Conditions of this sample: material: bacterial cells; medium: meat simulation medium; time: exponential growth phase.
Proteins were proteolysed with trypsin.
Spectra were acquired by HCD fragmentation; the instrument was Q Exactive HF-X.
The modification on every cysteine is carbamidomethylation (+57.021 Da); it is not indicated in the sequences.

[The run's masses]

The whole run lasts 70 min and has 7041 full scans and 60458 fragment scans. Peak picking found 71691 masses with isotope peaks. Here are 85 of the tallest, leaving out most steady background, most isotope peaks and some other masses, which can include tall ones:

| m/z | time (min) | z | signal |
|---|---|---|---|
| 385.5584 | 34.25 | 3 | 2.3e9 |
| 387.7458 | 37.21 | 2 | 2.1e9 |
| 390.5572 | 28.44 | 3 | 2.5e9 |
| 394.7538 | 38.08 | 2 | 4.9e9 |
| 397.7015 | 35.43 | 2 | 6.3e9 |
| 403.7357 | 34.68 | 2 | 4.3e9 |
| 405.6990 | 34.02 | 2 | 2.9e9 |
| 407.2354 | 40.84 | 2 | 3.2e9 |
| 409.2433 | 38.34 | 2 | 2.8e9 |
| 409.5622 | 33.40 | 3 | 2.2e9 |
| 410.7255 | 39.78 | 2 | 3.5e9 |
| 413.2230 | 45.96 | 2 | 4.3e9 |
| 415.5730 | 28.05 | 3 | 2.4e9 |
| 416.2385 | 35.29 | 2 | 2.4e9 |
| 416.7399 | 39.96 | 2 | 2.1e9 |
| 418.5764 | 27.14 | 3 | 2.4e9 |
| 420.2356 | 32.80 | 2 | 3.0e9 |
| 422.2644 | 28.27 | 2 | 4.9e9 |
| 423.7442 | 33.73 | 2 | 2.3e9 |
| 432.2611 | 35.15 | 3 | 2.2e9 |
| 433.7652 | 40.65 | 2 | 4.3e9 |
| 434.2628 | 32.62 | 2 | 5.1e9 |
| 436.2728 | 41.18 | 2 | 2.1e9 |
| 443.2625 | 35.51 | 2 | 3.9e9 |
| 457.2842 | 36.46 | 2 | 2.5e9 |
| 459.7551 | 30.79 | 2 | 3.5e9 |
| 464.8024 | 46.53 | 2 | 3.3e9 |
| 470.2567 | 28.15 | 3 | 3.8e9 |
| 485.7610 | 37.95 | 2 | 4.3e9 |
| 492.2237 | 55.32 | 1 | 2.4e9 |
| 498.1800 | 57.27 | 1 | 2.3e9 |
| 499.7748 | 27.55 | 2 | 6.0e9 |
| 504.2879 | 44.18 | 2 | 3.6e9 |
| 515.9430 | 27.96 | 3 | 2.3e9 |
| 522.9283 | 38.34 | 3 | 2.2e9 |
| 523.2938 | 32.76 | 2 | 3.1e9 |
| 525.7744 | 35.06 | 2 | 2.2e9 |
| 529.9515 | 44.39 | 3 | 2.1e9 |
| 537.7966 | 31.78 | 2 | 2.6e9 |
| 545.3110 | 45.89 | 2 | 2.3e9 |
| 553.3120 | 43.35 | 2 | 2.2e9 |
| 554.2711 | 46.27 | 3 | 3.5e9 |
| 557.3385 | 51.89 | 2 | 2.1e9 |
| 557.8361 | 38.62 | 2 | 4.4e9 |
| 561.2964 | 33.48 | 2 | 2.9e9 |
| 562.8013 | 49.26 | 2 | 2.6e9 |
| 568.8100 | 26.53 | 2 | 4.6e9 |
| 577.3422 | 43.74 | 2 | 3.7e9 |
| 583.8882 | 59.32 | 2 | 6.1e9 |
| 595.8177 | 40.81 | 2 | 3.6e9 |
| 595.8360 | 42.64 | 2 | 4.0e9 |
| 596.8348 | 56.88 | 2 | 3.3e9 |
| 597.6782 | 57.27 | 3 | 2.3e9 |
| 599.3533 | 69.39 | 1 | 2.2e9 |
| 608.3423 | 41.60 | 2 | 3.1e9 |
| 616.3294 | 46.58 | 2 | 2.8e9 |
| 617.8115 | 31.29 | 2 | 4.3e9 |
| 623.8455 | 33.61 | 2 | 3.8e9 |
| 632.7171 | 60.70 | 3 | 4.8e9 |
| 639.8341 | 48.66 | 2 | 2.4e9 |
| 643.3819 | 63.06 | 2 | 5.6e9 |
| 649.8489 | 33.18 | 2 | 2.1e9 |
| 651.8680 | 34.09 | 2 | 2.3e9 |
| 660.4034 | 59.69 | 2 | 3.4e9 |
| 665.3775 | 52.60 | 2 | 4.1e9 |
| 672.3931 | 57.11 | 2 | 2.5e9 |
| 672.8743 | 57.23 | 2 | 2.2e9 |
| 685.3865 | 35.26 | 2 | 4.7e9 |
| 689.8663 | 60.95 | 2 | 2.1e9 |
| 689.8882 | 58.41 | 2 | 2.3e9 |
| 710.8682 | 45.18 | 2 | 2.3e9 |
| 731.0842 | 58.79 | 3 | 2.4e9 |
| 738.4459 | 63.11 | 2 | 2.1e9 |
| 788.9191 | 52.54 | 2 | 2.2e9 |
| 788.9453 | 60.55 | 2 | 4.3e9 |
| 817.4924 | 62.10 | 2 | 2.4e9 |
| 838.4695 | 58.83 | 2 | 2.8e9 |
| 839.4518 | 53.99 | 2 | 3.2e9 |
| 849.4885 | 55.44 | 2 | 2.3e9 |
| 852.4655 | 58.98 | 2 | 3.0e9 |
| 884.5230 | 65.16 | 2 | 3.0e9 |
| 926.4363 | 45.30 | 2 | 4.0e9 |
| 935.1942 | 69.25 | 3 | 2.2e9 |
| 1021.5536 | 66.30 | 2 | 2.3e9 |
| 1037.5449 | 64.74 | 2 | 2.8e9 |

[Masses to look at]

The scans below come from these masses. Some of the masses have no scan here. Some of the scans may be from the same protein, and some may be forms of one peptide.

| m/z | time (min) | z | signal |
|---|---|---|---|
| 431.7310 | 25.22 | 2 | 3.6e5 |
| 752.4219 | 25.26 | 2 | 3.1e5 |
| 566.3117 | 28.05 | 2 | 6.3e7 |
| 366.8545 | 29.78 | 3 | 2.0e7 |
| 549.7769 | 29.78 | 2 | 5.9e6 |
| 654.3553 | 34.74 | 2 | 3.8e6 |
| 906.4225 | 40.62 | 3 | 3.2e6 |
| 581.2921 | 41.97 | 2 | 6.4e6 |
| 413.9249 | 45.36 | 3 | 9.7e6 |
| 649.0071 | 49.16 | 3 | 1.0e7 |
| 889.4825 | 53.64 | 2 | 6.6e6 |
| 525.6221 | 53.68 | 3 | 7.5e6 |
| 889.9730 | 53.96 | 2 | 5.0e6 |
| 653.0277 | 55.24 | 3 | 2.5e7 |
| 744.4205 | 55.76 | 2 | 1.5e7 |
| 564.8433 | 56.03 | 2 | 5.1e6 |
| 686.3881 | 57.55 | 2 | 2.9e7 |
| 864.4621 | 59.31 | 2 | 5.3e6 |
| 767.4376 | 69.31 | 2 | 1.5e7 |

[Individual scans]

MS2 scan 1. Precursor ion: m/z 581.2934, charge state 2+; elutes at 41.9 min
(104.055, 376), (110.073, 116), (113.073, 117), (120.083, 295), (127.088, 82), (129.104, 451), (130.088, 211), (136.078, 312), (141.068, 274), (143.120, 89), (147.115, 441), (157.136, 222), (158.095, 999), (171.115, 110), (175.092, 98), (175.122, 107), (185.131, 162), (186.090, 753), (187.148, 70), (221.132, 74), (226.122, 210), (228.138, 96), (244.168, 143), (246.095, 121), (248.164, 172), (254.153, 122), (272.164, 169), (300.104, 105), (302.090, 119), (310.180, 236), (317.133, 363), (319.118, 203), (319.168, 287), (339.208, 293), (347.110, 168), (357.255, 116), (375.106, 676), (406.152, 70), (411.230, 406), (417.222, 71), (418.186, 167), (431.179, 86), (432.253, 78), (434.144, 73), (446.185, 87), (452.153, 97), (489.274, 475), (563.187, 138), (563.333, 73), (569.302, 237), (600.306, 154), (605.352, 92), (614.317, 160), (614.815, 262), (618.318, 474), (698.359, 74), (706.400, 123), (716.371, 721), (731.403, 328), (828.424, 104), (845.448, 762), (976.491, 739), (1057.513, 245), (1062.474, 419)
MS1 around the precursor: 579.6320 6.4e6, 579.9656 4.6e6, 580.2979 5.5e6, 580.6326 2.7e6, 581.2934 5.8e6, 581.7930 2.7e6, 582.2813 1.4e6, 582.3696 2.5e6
Marked peaks: 147.12 = y1 +K, 319.17 = y3 +GD, 432.25 = y4 +L, 489.27 = y5 +G, 618.32 = y6 +E, 731.40 = y7 +I, 845.45 = y8 +N, 976.49 = y9 +M, 186.09 = b2 +NA, 317.13 = b3 +M, 431.18 = b4 +N, 129.10 = y1-H2O, 130.09 = y1-NH3, 600.31 = y6-H2O, 828.42 = y8-NH3, 300.10 = b3-NH3, 158.10 = a2, 143.12 = internal GL-CO, 171.12 = internal GL, 228.14 = internal NI, 246.10 = internal MN, 104.06 = immonium M
Candidate peptides:
1) NAMNIEGLGDK | almost certain

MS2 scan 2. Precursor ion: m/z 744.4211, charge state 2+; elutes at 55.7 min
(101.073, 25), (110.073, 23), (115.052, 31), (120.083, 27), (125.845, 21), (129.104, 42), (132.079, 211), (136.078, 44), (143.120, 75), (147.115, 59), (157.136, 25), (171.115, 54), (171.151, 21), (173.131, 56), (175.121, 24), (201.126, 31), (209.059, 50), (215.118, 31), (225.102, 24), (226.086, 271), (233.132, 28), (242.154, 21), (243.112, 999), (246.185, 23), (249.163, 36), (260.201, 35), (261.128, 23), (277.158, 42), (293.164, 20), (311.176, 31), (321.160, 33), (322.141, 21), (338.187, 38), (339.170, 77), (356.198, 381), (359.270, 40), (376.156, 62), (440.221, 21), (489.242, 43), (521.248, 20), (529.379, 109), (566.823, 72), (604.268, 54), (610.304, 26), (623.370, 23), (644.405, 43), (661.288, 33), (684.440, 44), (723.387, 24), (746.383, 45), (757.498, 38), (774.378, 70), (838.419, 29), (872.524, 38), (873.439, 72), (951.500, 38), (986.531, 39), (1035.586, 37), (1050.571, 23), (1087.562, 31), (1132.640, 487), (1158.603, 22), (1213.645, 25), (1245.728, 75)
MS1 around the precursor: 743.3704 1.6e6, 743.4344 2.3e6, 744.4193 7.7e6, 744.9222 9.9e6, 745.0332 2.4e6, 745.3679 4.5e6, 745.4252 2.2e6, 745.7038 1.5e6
Marked peaks: 147.12 = y1 +K, 260.20 = y2 +I, 359.27 = y3 +V, 529.38 = y5 +GI, 644.41 = y6 +D, 757.50 = y7 +I, 872.52 = y8 +D, 1035.59 = y9 +Y, 1132.64 = y10 +P, 566.82 = y10 2+, 1245.73 = y11 +L, 623.37 = y11 2+, 243.11 = b2 +NQ, 356.20 = b3 +L, 129.10 = y1-H2O, 225.10 = b2-H2O, 226.09 = b2-NH3, 338.19 = b3-H2O, 339.17 = b3-NH3, 215.12 = a2, 143.12 = internal GI-CO, 171.12 = internal GI, 233.13 = internal PY-CO, 242.15 = internal QL, 261.13 = internal PY, 376.16 = internal PYD, 489.24 = internal LPYD, 604.27 = internal PYDID, 661.29 = internal PYDIDG, 101.07 = immonium Q, 136.08 = immonium Y
Candidate peptides:
1) NQLPYDIDGIVIK | almost certain
Looks chimeric with: IYYVLDLGNTYR (2+), giving 175.12 = y1, 277.16 = b2, 440.22 = b3, 610.30 = y5, 723.39 = y6, 838.42 = y7, 951.50 = y8, 1050.57 = y9, 1213.65 = y10

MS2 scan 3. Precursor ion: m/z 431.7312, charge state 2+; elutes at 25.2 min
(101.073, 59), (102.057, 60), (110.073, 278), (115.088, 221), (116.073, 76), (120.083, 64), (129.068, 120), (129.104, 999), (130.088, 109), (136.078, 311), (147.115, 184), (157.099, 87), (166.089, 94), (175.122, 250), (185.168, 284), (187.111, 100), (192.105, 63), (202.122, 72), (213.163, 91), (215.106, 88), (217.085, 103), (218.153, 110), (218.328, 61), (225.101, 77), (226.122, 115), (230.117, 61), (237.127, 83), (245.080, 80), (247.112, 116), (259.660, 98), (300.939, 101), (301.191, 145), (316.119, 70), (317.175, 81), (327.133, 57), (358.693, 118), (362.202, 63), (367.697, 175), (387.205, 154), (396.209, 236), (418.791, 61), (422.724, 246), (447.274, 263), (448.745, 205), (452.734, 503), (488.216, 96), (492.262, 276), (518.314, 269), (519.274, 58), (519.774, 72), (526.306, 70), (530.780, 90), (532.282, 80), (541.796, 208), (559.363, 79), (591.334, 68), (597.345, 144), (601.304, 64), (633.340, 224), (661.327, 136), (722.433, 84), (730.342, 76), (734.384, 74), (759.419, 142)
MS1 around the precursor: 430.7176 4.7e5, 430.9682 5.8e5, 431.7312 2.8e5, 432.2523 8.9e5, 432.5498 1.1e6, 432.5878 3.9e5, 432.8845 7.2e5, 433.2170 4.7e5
Marked peaks: 175.12 = y1 +R, 447.27 = y4 +GSK, 518.31 = y5 +A, 259.66 = y5 2+, 633.34 = y6 +D, 317.18 = y6 2+, 734.38 = y7 +T, 367.70 = y7 2+, 396.21 = y8 2+ +G, 129.07 = b2 +AG, 230.12 = b3 +T, 358.69 = y7-H2O 2+, 387.21 = y8-H2O 2+, 327.13 = b4-H2O, 101.07 = a2, 202.12 = a3, 422.72 = precursor-H2O 2+
Candidate peptides:
1) AGTDAGSKR | almost certain

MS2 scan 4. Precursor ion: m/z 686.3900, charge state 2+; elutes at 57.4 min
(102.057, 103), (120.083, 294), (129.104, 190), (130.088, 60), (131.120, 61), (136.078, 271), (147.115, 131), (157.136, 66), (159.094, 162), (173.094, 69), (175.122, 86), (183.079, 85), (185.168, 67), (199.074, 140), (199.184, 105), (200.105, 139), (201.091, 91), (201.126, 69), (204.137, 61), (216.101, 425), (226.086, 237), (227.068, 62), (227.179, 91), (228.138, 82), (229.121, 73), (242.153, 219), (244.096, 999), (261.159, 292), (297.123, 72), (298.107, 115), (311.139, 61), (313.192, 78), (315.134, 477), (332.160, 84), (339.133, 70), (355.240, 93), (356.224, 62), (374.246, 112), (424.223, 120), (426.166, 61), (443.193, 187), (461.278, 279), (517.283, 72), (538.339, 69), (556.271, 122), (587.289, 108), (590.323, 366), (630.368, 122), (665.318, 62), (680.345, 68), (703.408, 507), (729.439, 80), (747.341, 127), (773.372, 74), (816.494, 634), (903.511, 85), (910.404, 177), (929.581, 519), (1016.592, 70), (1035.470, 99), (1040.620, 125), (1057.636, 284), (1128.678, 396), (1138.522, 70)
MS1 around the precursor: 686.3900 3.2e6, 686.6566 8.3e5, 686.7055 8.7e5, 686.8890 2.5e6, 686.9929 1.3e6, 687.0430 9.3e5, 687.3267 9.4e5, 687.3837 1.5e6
Marked peaks: 147.12 = y1 +K, 204.14 = y2 +G, 261.16 = y3 +G, 374.25 = y4 +L, 461.28 = y5 +S, 590.32 = y6 +E, 703.41 = y7 +I, 816.49 = y8 +L, 929.58 = y9 +L, 1057.64 = y10 +Q, 1128.68 = y11 +A, 244.10 = b2 +NE, 315.13 = b3 +A, 443.19 = b4 +Q, 129.10 = y1-H2O, 130.09 = y1-NH3, 1040.62 = y10-NH3, 226.09 = b2-H2O, 227.07 = b2-NH3, 297.12 = b3-H2O, 298.11 = b3-NH3, 426.17 = b4-NH3, 216.10 = a2, 173.09 = internal EA-CO, 183.08 = internal EA-H2O, 199.18 = internal LL-CO, 200.11 = internal AQ, 201.09 = internal EA, 201.13 = internal SL, 227.18 = internal LL, 228.14 = internal LGG, 242.15 = internal QL, 313.19 = internal AQL, 355.24 = internal QLL, 356.22 = internal LIE, 102.06 = immonium E
Candidate peptides:
1) NEAQLLIESLGGK | almost certain

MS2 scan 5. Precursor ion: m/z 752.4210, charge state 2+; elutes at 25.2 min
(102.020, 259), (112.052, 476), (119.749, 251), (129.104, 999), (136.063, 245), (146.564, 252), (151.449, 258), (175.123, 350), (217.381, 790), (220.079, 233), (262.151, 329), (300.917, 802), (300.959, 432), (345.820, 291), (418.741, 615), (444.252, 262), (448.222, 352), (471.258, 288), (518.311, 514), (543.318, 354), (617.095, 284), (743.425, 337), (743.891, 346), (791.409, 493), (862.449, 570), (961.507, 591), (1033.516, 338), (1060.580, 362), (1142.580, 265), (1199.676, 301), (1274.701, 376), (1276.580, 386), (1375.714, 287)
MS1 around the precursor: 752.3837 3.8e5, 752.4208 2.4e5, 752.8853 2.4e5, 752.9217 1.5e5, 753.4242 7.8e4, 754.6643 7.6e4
Against scan 3, this peptide measures about 641.38 Da heavier. Recurring here: scan 3's y1 and y5. Moved by the same mass: that scan's y6 to 1274.70 (y13 here).
Marked peaks: 175.12 = y1 +R, 518.31 = y5, 791.41 = y8 +GTD, 862.45 = y9 +A, 961.51 = y10 +V, 1060.58 = y11 +V, 1274.70 = y13 +DV, 1375.71 = y14 +T, 444.25 = b4, 543.32 = b5 +V, 743.43 = precursor-H2O 2+, 743.89 = precursor-NH3 2+
Candidate peptides:
1) KTDVVVAGTDAGSKR | highly likely

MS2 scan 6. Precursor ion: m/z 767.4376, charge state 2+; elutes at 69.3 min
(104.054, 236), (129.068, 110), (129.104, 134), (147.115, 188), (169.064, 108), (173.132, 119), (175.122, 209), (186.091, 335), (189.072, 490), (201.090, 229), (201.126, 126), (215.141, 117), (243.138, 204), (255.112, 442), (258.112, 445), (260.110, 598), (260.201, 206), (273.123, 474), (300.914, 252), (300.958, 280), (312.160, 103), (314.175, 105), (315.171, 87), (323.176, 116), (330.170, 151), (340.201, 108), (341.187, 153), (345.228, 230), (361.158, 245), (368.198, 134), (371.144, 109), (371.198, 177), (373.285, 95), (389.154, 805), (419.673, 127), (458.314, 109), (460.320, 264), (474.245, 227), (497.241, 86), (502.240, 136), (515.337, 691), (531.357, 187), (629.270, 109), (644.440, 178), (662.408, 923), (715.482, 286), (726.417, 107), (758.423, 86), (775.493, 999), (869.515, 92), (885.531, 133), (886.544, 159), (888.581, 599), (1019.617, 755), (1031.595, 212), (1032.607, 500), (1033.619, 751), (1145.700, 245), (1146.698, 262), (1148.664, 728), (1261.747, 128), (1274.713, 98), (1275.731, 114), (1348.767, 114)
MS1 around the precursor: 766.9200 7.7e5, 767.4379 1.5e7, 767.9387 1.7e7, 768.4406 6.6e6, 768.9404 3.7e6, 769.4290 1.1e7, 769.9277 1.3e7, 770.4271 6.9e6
Marked peaks: 175.12 = y1 +R, 345.23 = y3 +GI, 458.31 = y4 +L, 515.34 = y5 +G, 662.41 = y6 +F, 775.49 = y7 +L, 888.58 = y8 +L, 1019.62 = y9 +M, 1148.66 = y10 +E, 1261.75 = y11 +L, 1348.77 = y12 +S, 186.09 = b2 +AN, 273.12 = b3 +S, 169.06 = b2-NH3, 255.11 = b3-H2O, 368.20 = b4-H2O, 497.24 = b5-H2O, 629.27 = b6-NH3, 758.42 = precursor-H2O 2+, 173.13 = internal SL-CO, 201.13 = internal SL, 215.14 = internal LE-CO, 243.14 = internal LE, 312.16 = internal SLE-H2O, 315.17 = internal NSL, 330.17 = internal SLE, 104.05 = immonium M
Candidate peptides:
1) ANSLEMLLFGLGIR | almost certain

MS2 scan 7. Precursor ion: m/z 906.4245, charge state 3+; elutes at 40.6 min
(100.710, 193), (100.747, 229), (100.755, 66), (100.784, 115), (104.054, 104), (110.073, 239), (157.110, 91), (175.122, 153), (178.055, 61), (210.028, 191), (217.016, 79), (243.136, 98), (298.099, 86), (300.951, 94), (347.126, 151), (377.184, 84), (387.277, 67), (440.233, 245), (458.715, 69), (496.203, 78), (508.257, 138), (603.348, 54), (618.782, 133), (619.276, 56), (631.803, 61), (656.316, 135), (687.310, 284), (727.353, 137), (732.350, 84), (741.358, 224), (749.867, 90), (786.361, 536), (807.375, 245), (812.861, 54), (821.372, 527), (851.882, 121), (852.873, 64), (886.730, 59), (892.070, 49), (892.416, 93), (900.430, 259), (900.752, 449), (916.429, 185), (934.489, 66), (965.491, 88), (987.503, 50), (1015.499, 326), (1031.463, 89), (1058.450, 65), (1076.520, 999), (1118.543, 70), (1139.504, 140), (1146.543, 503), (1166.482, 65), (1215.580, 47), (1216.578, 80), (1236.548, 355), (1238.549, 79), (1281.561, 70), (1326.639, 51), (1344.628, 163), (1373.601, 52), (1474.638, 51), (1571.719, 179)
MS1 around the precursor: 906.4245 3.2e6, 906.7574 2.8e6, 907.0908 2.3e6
Marked peaks: 175.12 = y1 +R, 387.28 = y3 +LV, 603.35 = y5 +SE, 892.42 = y7 +CE, 1076.52 = y9 +PS, 1236.55 = y10 +C, 618.78 = y10 2+, 1373.60 = y11 +H, 687.31 = y11 2+, 1474.64 = y12 +T, 1571.72 = y13 +P, 786.36 = y13 2+, 851.88 = y14 2+ +M, 1031.46 = y17 2+ +PYV, 1139.50 = y19 2+ +SE, 440.23 = b4, 656.32 = b6 +SE, 377.18 = b7 2+ +P, 916.43 = b8 +Y, 458.72 = b8 2+, 1015.50 = b9 +V, 508.26 = b9 2+, 1146.54 = b10 +M, 1344.63 = b12 +PT, 741.36 = b13 2+ +H, 821.37 = b14 2+ +C, 157.11 = y1-H2O, 1326.64 = b12-H2O, 732.35 = b13-H2O 2+, 812.86 = b14-NH3 2+, 987.50 = a9, 1118.54 = a10, 900.43 = precursor-H2O 3+, 900.75 = precursor-NH3 3+, 243.14 = internal EL, 298.10 = internal HC, 496.20 = internal PTHC, 104.05 = immonium M, 110.07 = immonium H
Candidate peptides:
1) RPADSEPYVMPTHCPSCESELVR | almost certain

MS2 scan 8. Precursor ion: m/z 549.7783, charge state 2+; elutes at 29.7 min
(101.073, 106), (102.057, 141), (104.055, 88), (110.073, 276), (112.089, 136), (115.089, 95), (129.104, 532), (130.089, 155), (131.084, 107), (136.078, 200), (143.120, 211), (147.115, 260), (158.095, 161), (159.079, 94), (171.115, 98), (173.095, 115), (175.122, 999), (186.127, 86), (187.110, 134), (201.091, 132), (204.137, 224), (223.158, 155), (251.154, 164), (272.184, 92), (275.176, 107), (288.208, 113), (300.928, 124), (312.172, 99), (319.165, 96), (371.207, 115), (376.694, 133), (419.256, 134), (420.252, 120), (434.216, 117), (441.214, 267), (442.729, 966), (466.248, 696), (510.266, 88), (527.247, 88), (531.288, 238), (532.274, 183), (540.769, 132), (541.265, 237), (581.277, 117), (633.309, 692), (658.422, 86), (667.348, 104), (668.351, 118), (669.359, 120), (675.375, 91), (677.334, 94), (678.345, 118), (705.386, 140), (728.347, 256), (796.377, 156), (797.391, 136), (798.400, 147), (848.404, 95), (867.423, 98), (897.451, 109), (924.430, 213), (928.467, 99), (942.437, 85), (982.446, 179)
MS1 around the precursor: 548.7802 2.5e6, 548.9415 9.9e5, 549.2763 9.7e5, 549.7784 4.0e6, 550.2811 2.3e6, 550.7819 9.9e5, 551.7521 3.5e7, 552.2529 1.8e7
Marked peaks: 175.12 = y1 +R, 466.25 = y3 +YQ, 581.28 = y4 +D, 728.35 = y5 +F, 442.73 = y6 2+ +R, 371.21 = b3 +VDR, 633.31 = b5 +FD, 796.38 = b6 +Y, 924.43 = b7 +Q, 158.10 = y1-NH3, 867.42 = y6-NH3, 434.22 = y6-NH3 2+, 982.45 = y7-NH3, 187.11 = a2, 540.77 = precursor-H2O 2+, 541.27 = precursor-NH3 2+, 101.07 = immonium Q, 112.09 = immonium R-NH3, 136.08 = immonium Y
Candidate peptides:
1) VDRFDYQR | almost certain

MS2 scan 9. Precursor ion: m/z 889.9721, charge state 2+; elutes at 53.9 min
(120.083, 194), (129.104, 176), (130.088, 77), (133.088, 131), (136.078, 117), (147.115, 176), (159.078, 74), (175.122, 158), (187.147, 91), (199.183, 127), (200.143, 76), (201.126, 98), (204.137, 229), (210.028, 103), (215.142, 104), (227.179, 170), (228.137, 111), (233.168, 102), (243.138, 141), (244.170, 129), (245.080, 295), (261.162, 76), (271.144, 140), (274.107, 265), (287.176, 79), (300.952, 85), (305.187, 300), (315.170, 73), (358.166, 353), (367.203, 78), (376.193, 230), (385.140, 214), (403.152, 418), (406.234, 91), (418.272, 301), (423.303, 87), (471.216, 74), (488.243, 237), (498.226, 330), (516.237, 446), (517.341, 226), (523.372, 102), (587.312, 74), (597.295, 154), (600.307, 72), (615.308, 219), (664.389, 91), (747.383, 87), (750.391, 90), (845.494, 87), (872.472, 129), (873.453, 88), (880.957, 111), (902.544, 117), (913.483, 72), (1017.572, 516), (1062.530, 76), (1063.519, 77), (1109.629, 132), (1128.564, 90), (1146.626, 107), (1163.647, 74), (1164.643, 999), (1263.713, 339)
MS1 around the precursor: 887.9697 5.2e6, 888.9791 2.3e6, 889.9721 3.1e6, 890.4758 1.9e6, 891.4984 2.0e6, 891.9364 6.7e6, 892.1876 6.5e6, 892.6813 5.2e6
Marked peaks: 147.12 = y1 +K, 204.14 = y2 +G, 305.19 = y3 +T, 418.27 = y4 +L, 517.34 = y5 +V, 902.54 = y9, 1017.57 = y10 +N(deam), 1164.64 = y11 +F, 1263.71 = y12 +V, 159.08 = b2 +SA, 274.11 = b3 +D, 403.15 = b4 +E, 516.24 = b5 +L, 615.31 = b6 +V, 129.10 = y1-H2O, 130.09 = y1-NH3, 287.18 = y3-H2O, 1146.63 = y11-H2O, 385.14 = b4-H2O, 498.23 = b5-H2O, 597.30 = b6-H2O, 488.24 = a5, 587.31 = a6, 187.15 = internal LT-CO, 201.13 = internal TV, 215.14 = internal LT, 243.14 = internal EL, 245.08 = internal DE, 358.17 = internal DEL, 120.08 = immonium F
Candidate peptides:
1) SADELVFN(deam)GQTVVLTGK | almost certain

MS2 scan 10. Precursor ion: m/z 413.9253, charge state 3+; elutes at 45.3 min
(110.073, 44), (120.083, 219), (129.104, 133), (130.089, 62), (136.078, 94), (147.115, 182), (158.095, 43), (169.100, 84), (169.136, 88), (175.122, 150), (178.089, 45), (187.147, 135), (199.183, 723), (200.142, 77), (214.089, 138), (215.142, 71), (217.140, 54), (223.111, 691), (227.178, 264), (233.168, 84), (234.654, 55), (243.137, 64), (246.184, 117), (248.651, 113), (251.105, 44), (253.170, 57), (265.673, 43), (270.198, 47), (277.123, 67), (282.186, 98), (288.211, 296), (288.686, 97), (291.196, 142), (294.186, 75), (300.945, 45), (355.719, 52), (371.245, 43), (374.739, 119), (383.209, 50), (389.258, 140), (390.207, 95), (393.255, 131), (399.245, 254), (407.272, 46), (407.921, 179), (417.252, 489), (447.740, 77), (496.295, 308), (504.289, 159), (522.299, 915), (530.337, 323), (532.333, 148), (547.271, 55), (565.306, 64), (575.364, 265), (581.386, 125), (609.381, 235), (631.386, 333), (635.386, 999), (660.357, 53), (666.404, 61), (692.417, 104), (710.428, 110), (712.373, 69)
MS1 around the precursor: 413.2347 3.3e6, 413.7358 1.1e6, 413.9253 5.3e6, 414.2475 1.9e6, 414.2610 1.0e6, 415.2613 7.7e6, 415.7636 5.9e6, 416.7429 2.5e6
Marked peaks: 175.12 = y1 +R, 417.25 = y3 +EI, 530.34 = y4 +I, 265.67 = y4 2+, 631.39 = y5 +T, 270.20 = b2 +LR, 399.25 = b3 +E, 496.30 = b4 +P, 248.65 = b4 2+, 609.38 = b5 +L, 710.43 = b6 +T, 355.72 = b6 2+, 158.10 = y1-NH3, 253.17 = b2-NH3, 692.42 = b6-H2O, 371.25 = a3, 581.39 = a5, 407.92 = precursor-H2O 3+, 383.21 = internal REP
Candidate peptides:
1) LREPLTIEIR | almost certain

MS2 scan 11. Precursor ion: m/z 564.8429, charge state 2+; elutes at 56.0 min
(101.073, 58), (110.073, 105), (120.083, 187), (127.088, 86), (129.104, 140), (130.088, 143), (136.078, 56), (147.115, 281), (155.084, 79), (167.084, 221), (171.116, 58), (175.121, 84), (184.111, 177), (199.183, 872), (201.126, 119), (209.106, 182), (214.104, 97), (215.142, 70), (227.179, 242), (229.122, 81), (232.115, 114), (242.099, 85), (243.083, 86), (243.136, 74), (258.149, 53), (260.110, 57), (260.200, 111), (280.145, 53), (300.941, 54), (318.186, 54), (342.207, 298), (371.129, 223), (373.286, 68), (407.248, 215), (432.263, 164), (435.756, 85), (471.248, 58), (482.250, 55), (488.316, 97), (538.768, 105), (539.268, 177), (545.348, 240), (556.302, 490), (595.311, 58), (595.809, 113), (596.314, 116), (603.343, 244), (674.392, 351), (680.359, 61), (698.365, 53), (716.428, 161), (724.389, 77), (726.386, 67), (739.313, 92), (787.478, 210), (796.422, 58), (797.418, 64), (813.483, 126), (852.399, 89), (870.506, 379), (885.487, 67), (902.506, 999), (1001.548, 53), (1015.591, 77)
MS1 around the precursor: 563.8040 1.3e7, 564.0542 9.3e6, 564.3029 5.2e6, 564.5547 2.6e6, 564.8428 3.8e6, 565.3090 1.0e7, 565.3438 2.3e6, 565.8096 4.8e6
Marked peaks: 175.12 = y1 +R, 432.26 = y4 +SIG, 545.35 = y5 +L, 674.39 = y6 +E, 787.48 = y7 +I, 902.51 = y8 +D, 1015.59 = y9 +I, 227.18 = b2 +LI, 342.21 = b3 +D, 885.49 = y8-NH3, 199.18 = a2, 258.15 = internal SIG, 471.25 = internal IDIE
Candidate peptides:
1) LIDIELSIGR | almost certain
Looks chimeric with: QMGPLDDLLK (2+), giving 147.12 = y1, 260.11 = b2, 260.20 = y2, 373.29 = y3, 488.32 = y4, 603.34 = y5, 716.43 = y6, 813.48 = y7, 870.51 = y8, 1001.55 = y9

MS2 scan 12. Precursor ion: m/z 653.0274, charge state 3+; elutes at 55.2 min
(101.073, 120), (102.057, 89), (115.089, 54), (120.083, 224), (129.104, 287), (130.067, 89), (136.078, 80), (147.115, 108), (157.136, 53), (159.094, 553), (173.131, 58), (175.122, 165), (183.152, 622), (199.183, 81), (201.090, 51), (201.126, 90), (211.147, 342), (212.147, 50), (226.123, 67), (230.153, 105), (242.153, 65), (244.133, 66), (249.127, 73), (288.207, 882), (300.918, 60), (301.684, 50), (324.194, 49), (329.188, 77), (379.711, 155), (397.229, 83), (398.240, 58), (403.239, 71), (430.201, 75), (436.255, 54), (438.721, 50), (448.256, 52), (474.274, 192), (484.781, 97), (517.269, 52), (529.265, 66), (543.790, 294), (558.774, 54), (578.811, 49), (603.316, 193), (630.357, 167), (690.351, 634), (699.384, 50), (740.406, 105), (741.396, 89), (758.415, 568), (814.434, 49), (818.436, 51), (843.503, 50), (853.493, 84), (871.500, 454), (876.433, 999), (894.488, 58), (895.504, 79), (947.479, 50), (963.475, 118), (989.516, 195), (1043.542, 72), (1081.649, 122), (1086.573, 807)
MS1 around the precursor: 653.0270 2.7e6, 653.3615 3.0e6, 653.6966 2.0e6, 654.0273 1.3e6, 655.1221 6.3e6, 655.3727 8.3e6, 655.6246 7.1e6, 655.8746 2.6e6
Marked peaks: 175.12 = y1 +R, 288.21 = y2 +L, 403.24 = y3 +D, 474.27 = y4 +A, 603.32 = y5 +E, 690.35 = y6 +S, 876.43 = y7 +W, 438.72 = y7 2+, 989.52 = y8 +I, 1086.57 = y9 +P, 543.79 = y9 2+, 230.15 = b2 +TK, 517.27 = b5 +AES, 630.36 = b6 +L, 758.42 = b7 +Q, 379.71 = b7 2+, 871.50 = b8 +I, 436.26 = b8 2+, 484.78 = b9 2+ +P, 1081.65 = b10 +I, 740.41 = b7-H2O, 853.49 = b8-H2O, 843.50 = a8, 173.13 = internal SL-CO, 183.15 = internal IP-CO, 201.09 = internal AE, 201.13 = internal SL, 211.15 = internal IP, 242.15 = internal LQ, 329.19 = internal KAE, 397.23 = internal PIW, 101.07 = immonium Q, 102.06 = immonium E, 159.09 = immonium W
Candidate peptides:
1) TKAESLQIPIWSEADLR | almost certain

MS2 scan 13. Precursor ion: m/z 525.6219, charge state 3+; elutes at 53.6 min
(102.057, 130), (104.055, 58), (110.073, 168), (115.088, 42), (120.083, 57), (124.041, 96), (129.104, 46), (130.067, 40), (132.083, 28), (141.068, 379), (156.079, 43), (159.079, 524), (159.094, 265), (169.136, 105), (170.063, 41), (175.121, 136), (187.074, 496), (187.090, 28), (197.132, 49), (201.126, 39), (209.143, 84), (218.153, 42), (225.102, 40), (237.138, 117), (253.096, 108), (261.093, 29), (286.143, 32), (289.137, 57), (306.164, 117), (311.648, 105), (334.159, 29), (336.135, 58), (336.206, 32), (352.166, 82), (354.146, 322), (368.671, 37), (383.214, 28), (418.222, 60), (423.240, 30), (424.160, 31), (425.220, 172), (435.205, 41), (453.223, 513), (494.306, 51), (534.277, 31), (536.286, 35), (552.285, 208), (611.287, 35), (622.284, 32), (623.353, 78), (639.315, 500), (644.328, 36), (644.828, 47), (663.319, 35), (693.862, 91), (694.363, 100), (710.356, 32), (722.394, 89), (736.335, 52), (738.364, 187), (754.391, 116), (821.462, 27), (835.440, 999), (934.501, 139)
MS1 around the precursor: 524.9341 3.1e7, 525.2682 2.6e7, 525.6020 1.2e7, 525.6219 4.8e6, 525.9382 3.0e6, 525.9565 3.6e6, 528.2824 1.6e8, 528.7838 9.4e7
Marked peaks: 218.15 = y2 +AK, 494.31 = y4 +YI, 623.35 = y5 +E, 754.39 = y6 +M, 336.21 = b3 +VVH, 423.24 = b4 +S, 722.39 = b7 +IEG, 821.46 = b8 +V, 129.10 = y1-H2O, 201.13 = y2-NH3, 934.50 = b9-H2O, 286.14 = internal EGV, 424.16 = internal MEY, 102.06 = immonium E, 104.06 = immonium M, 110.07 = immonium H
Candidate peptides:
1) VVHSIEGVMEYIAK | highly likely

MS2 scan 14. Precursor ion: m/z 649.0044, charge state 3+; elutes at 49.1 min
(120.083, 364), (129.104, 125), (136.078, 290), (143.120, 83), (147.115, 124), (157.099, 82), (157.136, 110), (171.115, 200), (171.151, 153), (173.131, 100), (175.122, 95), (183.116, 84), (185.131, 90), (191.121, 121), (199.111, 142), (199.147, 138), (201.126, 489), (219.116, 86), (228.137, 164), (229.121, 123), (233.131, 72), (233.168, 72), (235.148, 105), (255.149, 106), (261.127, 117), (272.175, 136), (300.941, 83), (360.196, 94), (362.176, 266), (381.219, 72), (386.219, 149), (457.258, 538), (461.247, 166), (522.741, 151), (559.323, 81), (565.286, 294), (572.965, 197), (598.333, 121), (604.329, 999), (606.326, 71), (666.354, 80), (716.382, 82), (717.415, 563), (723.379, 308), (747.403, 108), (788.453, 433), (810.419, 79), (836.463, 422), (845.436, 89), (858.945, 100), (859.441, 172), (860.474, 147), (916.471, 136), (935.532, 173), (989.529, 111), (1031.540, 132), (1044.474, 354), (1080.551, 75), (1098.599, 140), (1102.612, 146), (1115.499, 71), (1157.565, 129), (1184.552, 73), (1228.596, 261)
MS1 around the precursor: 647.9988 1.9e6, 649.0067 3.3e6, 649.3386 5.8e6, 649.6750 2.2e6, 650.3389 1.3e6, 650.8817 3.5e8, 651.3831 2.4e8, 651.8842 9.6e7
Marked peaks: 175.12 = y1 +R, 272.18 = y2 +P, 386.22 = y3 +N, 457.26 = y4 +A, 604.33 = y5 +F, 717.42 = y6 +L, 788.45 = y7 +A, 859.44 = y15 2+, 916.47 = y16 2+ +N, 228.14 = b2 +LN, 1044.47 = b9, 522.74 = b9 2+, 1157.57 = b10 +L, 1228.60 = b11 +A, 255.15 = y2-NH3, 143.12 = internal GL-CO, 157.14 = internal LA-CO, 171.12 = internal GL, 185.13 = internal LA, 191.12 = internal FA-CO, 219.12 = internal FA, 120.08 = immonium F
Candidate peptides:
1) LNESREEEGLALFANPR | almost certain
Looks chimeric with: TPYVIGGLDYAK (2+), giving 147.12 = y1, 199.11 = b2, 362.18 = b3, 381.22 = y3, 461.25 = b4, 666.35 = y6, 723.38 = y7, 836.46 = y8, 935.53 = y9, 1098.60 = y10

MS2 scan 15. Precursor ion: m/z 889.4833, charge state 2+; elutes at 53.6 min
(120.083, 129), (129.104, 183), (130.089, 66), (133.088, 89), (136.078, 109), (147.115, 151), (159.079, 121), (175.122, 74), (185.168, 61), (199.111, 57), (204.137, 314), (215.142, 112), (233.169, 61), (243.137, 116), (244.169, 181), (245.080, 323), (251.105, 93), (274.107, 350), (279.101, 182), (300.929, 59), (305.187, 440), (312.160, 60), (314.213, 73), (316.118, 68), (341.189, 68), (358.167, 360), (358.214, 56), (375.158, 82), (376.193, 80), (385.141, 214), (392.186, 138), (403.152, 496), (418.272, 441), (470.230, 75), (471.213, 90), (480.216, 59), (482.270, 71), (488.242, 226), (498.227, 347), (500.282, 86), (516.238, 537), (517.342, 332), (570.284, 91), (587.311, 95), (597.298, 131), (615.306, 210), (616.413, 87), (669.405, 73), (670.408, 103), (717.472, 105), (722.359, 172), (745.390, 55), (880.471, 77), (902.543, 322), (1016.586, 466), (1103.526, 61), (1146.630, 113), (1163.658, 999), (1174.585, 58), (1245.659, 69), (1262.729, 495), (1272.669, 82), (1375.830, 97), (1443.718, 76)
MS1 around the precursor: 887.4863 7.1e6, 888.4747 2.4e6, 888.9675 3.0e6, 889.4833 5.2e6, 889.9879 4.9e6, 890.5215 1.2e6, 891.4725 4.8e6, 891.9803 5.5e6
Relative to scan 9, this peptide measures about 0.98 Da lighter. The peaks in common include that scan's b5, b6, y1, y2, y3, y4, y5 and y9. Shifted by that mass: that scan's y10 to 1016.59, y11 to 1163.66, y12 to 1262.73.
Marked peaks: 147.12 = y1 +K, 204.14 = y2 +G, 305.19 = y3 +T, 418.27 = y4 +L, 517.34 = y5 +V, 616.41 = y6 +V, 902.54 = y9 +GQT, 1016.59 = y10 +N, 1163.66 = y11 +F, 1262.73 = y12 +V, 159.08 = b2 +SA, 274.11 = b3 +D, 403.15 = b4 +E, 516.24 = b5 +L, 615.31 = b6 +V, 129.10 = y1-H2O, 130.09 = y1-NH3, 500.28 = y10-NH3 2+, 1146.63 = y11-NH3, 385.14 = b4-H2O, 498.23 = b5-H2O, 597.30 = b6-H2O, 375.16 = a4, 488.24 = a5, 587.31 = a6, 880.47 = precursor-H2O 2+, 215.14 = internal LT, 243.14 = internal EL, 245.08 = internal DE, 314.21 = internal VLT, 316.12 = internal ADE, 358.17 = internal DEL, 120.08 = immonium F
Candidate peptides:
1) SADELVFNGQTVVLTGK | almost certain

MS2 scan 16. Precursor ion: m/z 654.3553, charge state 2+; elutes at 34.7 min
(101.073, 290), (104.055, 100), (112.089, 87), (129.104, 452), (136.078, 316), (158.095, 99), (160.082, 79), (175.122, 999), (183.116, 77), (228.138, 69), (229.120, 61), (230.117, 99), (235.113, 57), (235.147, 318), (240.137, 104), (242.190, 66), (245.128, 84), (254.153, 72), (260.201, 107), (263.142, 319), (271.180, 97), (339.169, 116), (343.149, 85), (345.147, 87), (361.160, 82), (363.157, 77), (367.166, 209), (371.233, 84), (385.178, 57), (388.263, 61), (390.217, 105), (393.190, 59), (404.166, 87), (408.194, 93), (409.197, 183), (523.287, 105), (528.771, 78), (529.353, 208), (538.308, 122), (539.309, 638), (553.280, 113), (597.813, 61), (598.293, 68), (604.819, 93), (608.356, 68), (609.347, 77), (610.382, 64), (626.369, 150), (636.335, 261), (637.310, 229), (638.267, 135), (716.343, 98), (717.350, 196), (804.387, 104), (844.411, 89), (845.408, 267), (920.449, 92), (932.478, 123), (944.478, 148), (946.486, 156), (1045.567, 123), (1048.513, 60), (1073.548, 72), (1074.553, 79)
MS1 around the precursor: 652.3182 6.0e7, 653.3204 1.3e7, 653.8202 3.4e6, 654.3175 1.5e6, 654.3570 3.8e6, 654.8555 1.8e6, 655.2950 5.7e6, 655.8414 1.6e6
Marked peaks: 260.20 = y2 +KL, 388.26 = y3 +Q, 804.39 = y7, 932.48 = y8 +K, 1045.57 = y9 +L, 523.29 = y9 2+, 604.82 = y10 2+ +Y, 263.14 = b2 +VY, 920.45 = b8, 1048.51 = b9 +Q, 242.19 = y2-H2O, 371.23 = y3-NH3, 245.13 = b2-H2O, 235.15 = a2, 101.07 = immonium Q, 136.08 = immonium Y
Candidate peptides:
1) VYLKDEGDQKL | almost certain

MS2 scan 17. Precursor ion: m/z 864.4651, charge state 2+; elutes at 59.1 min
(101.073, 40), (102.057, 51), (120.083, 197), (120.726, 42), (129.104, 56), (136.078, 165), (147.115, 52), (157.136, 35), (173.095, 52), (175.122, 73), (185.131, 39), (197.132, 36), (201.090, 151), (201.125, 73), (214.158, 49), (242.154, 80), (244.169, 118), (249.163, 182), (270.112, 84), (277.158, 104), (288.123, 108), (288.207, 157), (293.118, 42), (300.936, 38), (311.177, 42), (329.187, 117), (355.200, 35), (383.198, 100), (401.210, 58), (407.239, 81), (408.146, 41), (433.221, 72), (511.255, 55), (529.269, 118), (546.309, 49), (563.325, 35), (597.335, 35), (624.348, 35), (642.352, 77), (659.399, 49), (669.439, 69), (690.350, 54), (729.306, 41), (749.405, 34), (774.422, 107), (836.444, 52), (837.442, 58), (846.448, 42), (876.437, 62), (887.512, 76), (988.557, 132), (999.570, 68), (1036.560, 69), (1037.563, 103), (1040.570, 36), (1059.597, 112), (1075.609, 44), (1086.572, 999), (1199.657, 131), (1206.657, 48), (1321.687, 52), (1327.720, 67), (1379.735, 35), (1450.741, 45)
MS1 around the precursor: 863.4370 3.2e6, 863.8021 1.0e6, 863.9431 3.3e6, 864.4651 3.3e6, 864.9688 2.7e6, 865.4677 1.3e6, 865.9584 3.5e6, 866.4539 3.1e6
Against scan 12, this peptide measures about 229.14 Da lighter. The peaks in common include that scan's y1, y2, y6, y7 and y9. Moved by the same mass: scan 12's b5 to 288.12 (b3 here), b6 to 401.21 (b4 here), b7 to 529.27 (b5 here), b8 to 642.35 (b6 here).
Marked peaks: 175.12 = y1 +R, 288.21 = y2 +L, 690.35 = y6, 876.44 = y7 +W, 1086.57 = y9 +PI, 1199.66 = y10 +I, 1327.72 = y11 +Q, 201.09 = b2 +AE, 288.12 = b3 +S, 401.21 = b4 +L, 529.27 = b5 +Q, 642.35 = b6 +I, 270.11 = b3-H2O, 383.20 = b4-H2O, 511.26 = b5-H2O, 624.35 = b6-H2O, 173.10 = a2, 201.13 = internal SL, 214.16 = internal LQ-CO, 242.15 = internal LQ, 311.18 = internal SLQ-H2O, 329.19 = internal SLQ, 101.07 = immonium Q, 102.06 = immonium E
Candidate peptides:
1) AESLQIPIWSEADLR | almost certain
Looks chimeric with: LYEDFATIDLLSNGR (2+), giving 277.16 = b2, 433.22 = y4, 546.31 = y5, 774.42 = y7, 887.51 = y8, 988.56 = y9, 1059.60 = y10, 1206.66 = y11, 1321.69 = y12, 1450.74 = y13

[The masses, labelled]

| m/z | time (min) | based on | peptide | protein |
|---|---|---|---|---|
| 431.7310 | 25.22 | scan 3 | AGTDAGSKR | ligA |
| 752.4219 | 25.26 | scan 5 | KTDVVVAGTDAGSKR | ligA |
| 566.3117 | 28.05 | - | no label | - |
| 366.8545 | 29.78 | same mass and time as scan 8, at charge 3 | VDRFDYQR | ligA |
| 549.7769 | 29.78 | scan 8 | VDRFDYQR | ligA |
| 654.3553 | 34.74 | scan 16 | VYLKDEGDQKL | ligA |
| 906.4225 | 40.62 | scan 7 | RPADSEPYVMPTHCPSCESELVR | ligA |
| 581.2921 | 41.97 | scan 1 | NAMNIEGLGDK | ligA |
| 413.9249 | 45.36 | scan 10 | LREPLTIEIR | ligA |
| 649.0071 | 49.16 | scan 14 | LNESREEEGLALFANPR | ligA |
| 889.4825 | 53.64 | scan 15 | SADELVFNGQTVVLTGK | ligA |
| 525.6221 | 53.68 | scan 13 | VVHSIEGVMEYIAK | ligA |
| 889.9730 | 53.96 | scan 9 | SADELVFN(deam)GQTVVLTGK | ligA |
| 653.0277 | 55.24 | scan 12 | TKAESLQIPIWSEADLR | ligA |
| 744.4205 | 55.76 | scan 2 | NQLPYDIDGIVIK | ligA |
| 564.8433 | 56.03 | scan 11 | LIDIELSIGR | ligA |
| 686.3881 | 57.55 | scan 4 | NEAQLLIESLGGK | ligA |
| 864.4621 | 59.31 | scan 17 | AESLQIPIWSEADLR | ligA |
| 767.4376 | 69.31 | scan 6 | ANSLEMLLFGLGIR | ligA |

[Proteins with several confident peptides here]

- Scans 1, 2, 3, 4, 5, 6, 7, 8, 9, 10, 11, 12, 13, 14, 15, 16 and 17: 16 peptides of DNA ligase (ligA, A0A1D2LXL3). These scans cover residues 155-164, 177-193, 251-264, 270-290, 316-325, 387-409, 438-448, 496-509, 585-601, 608-620 and 628-670 of its 670 residues.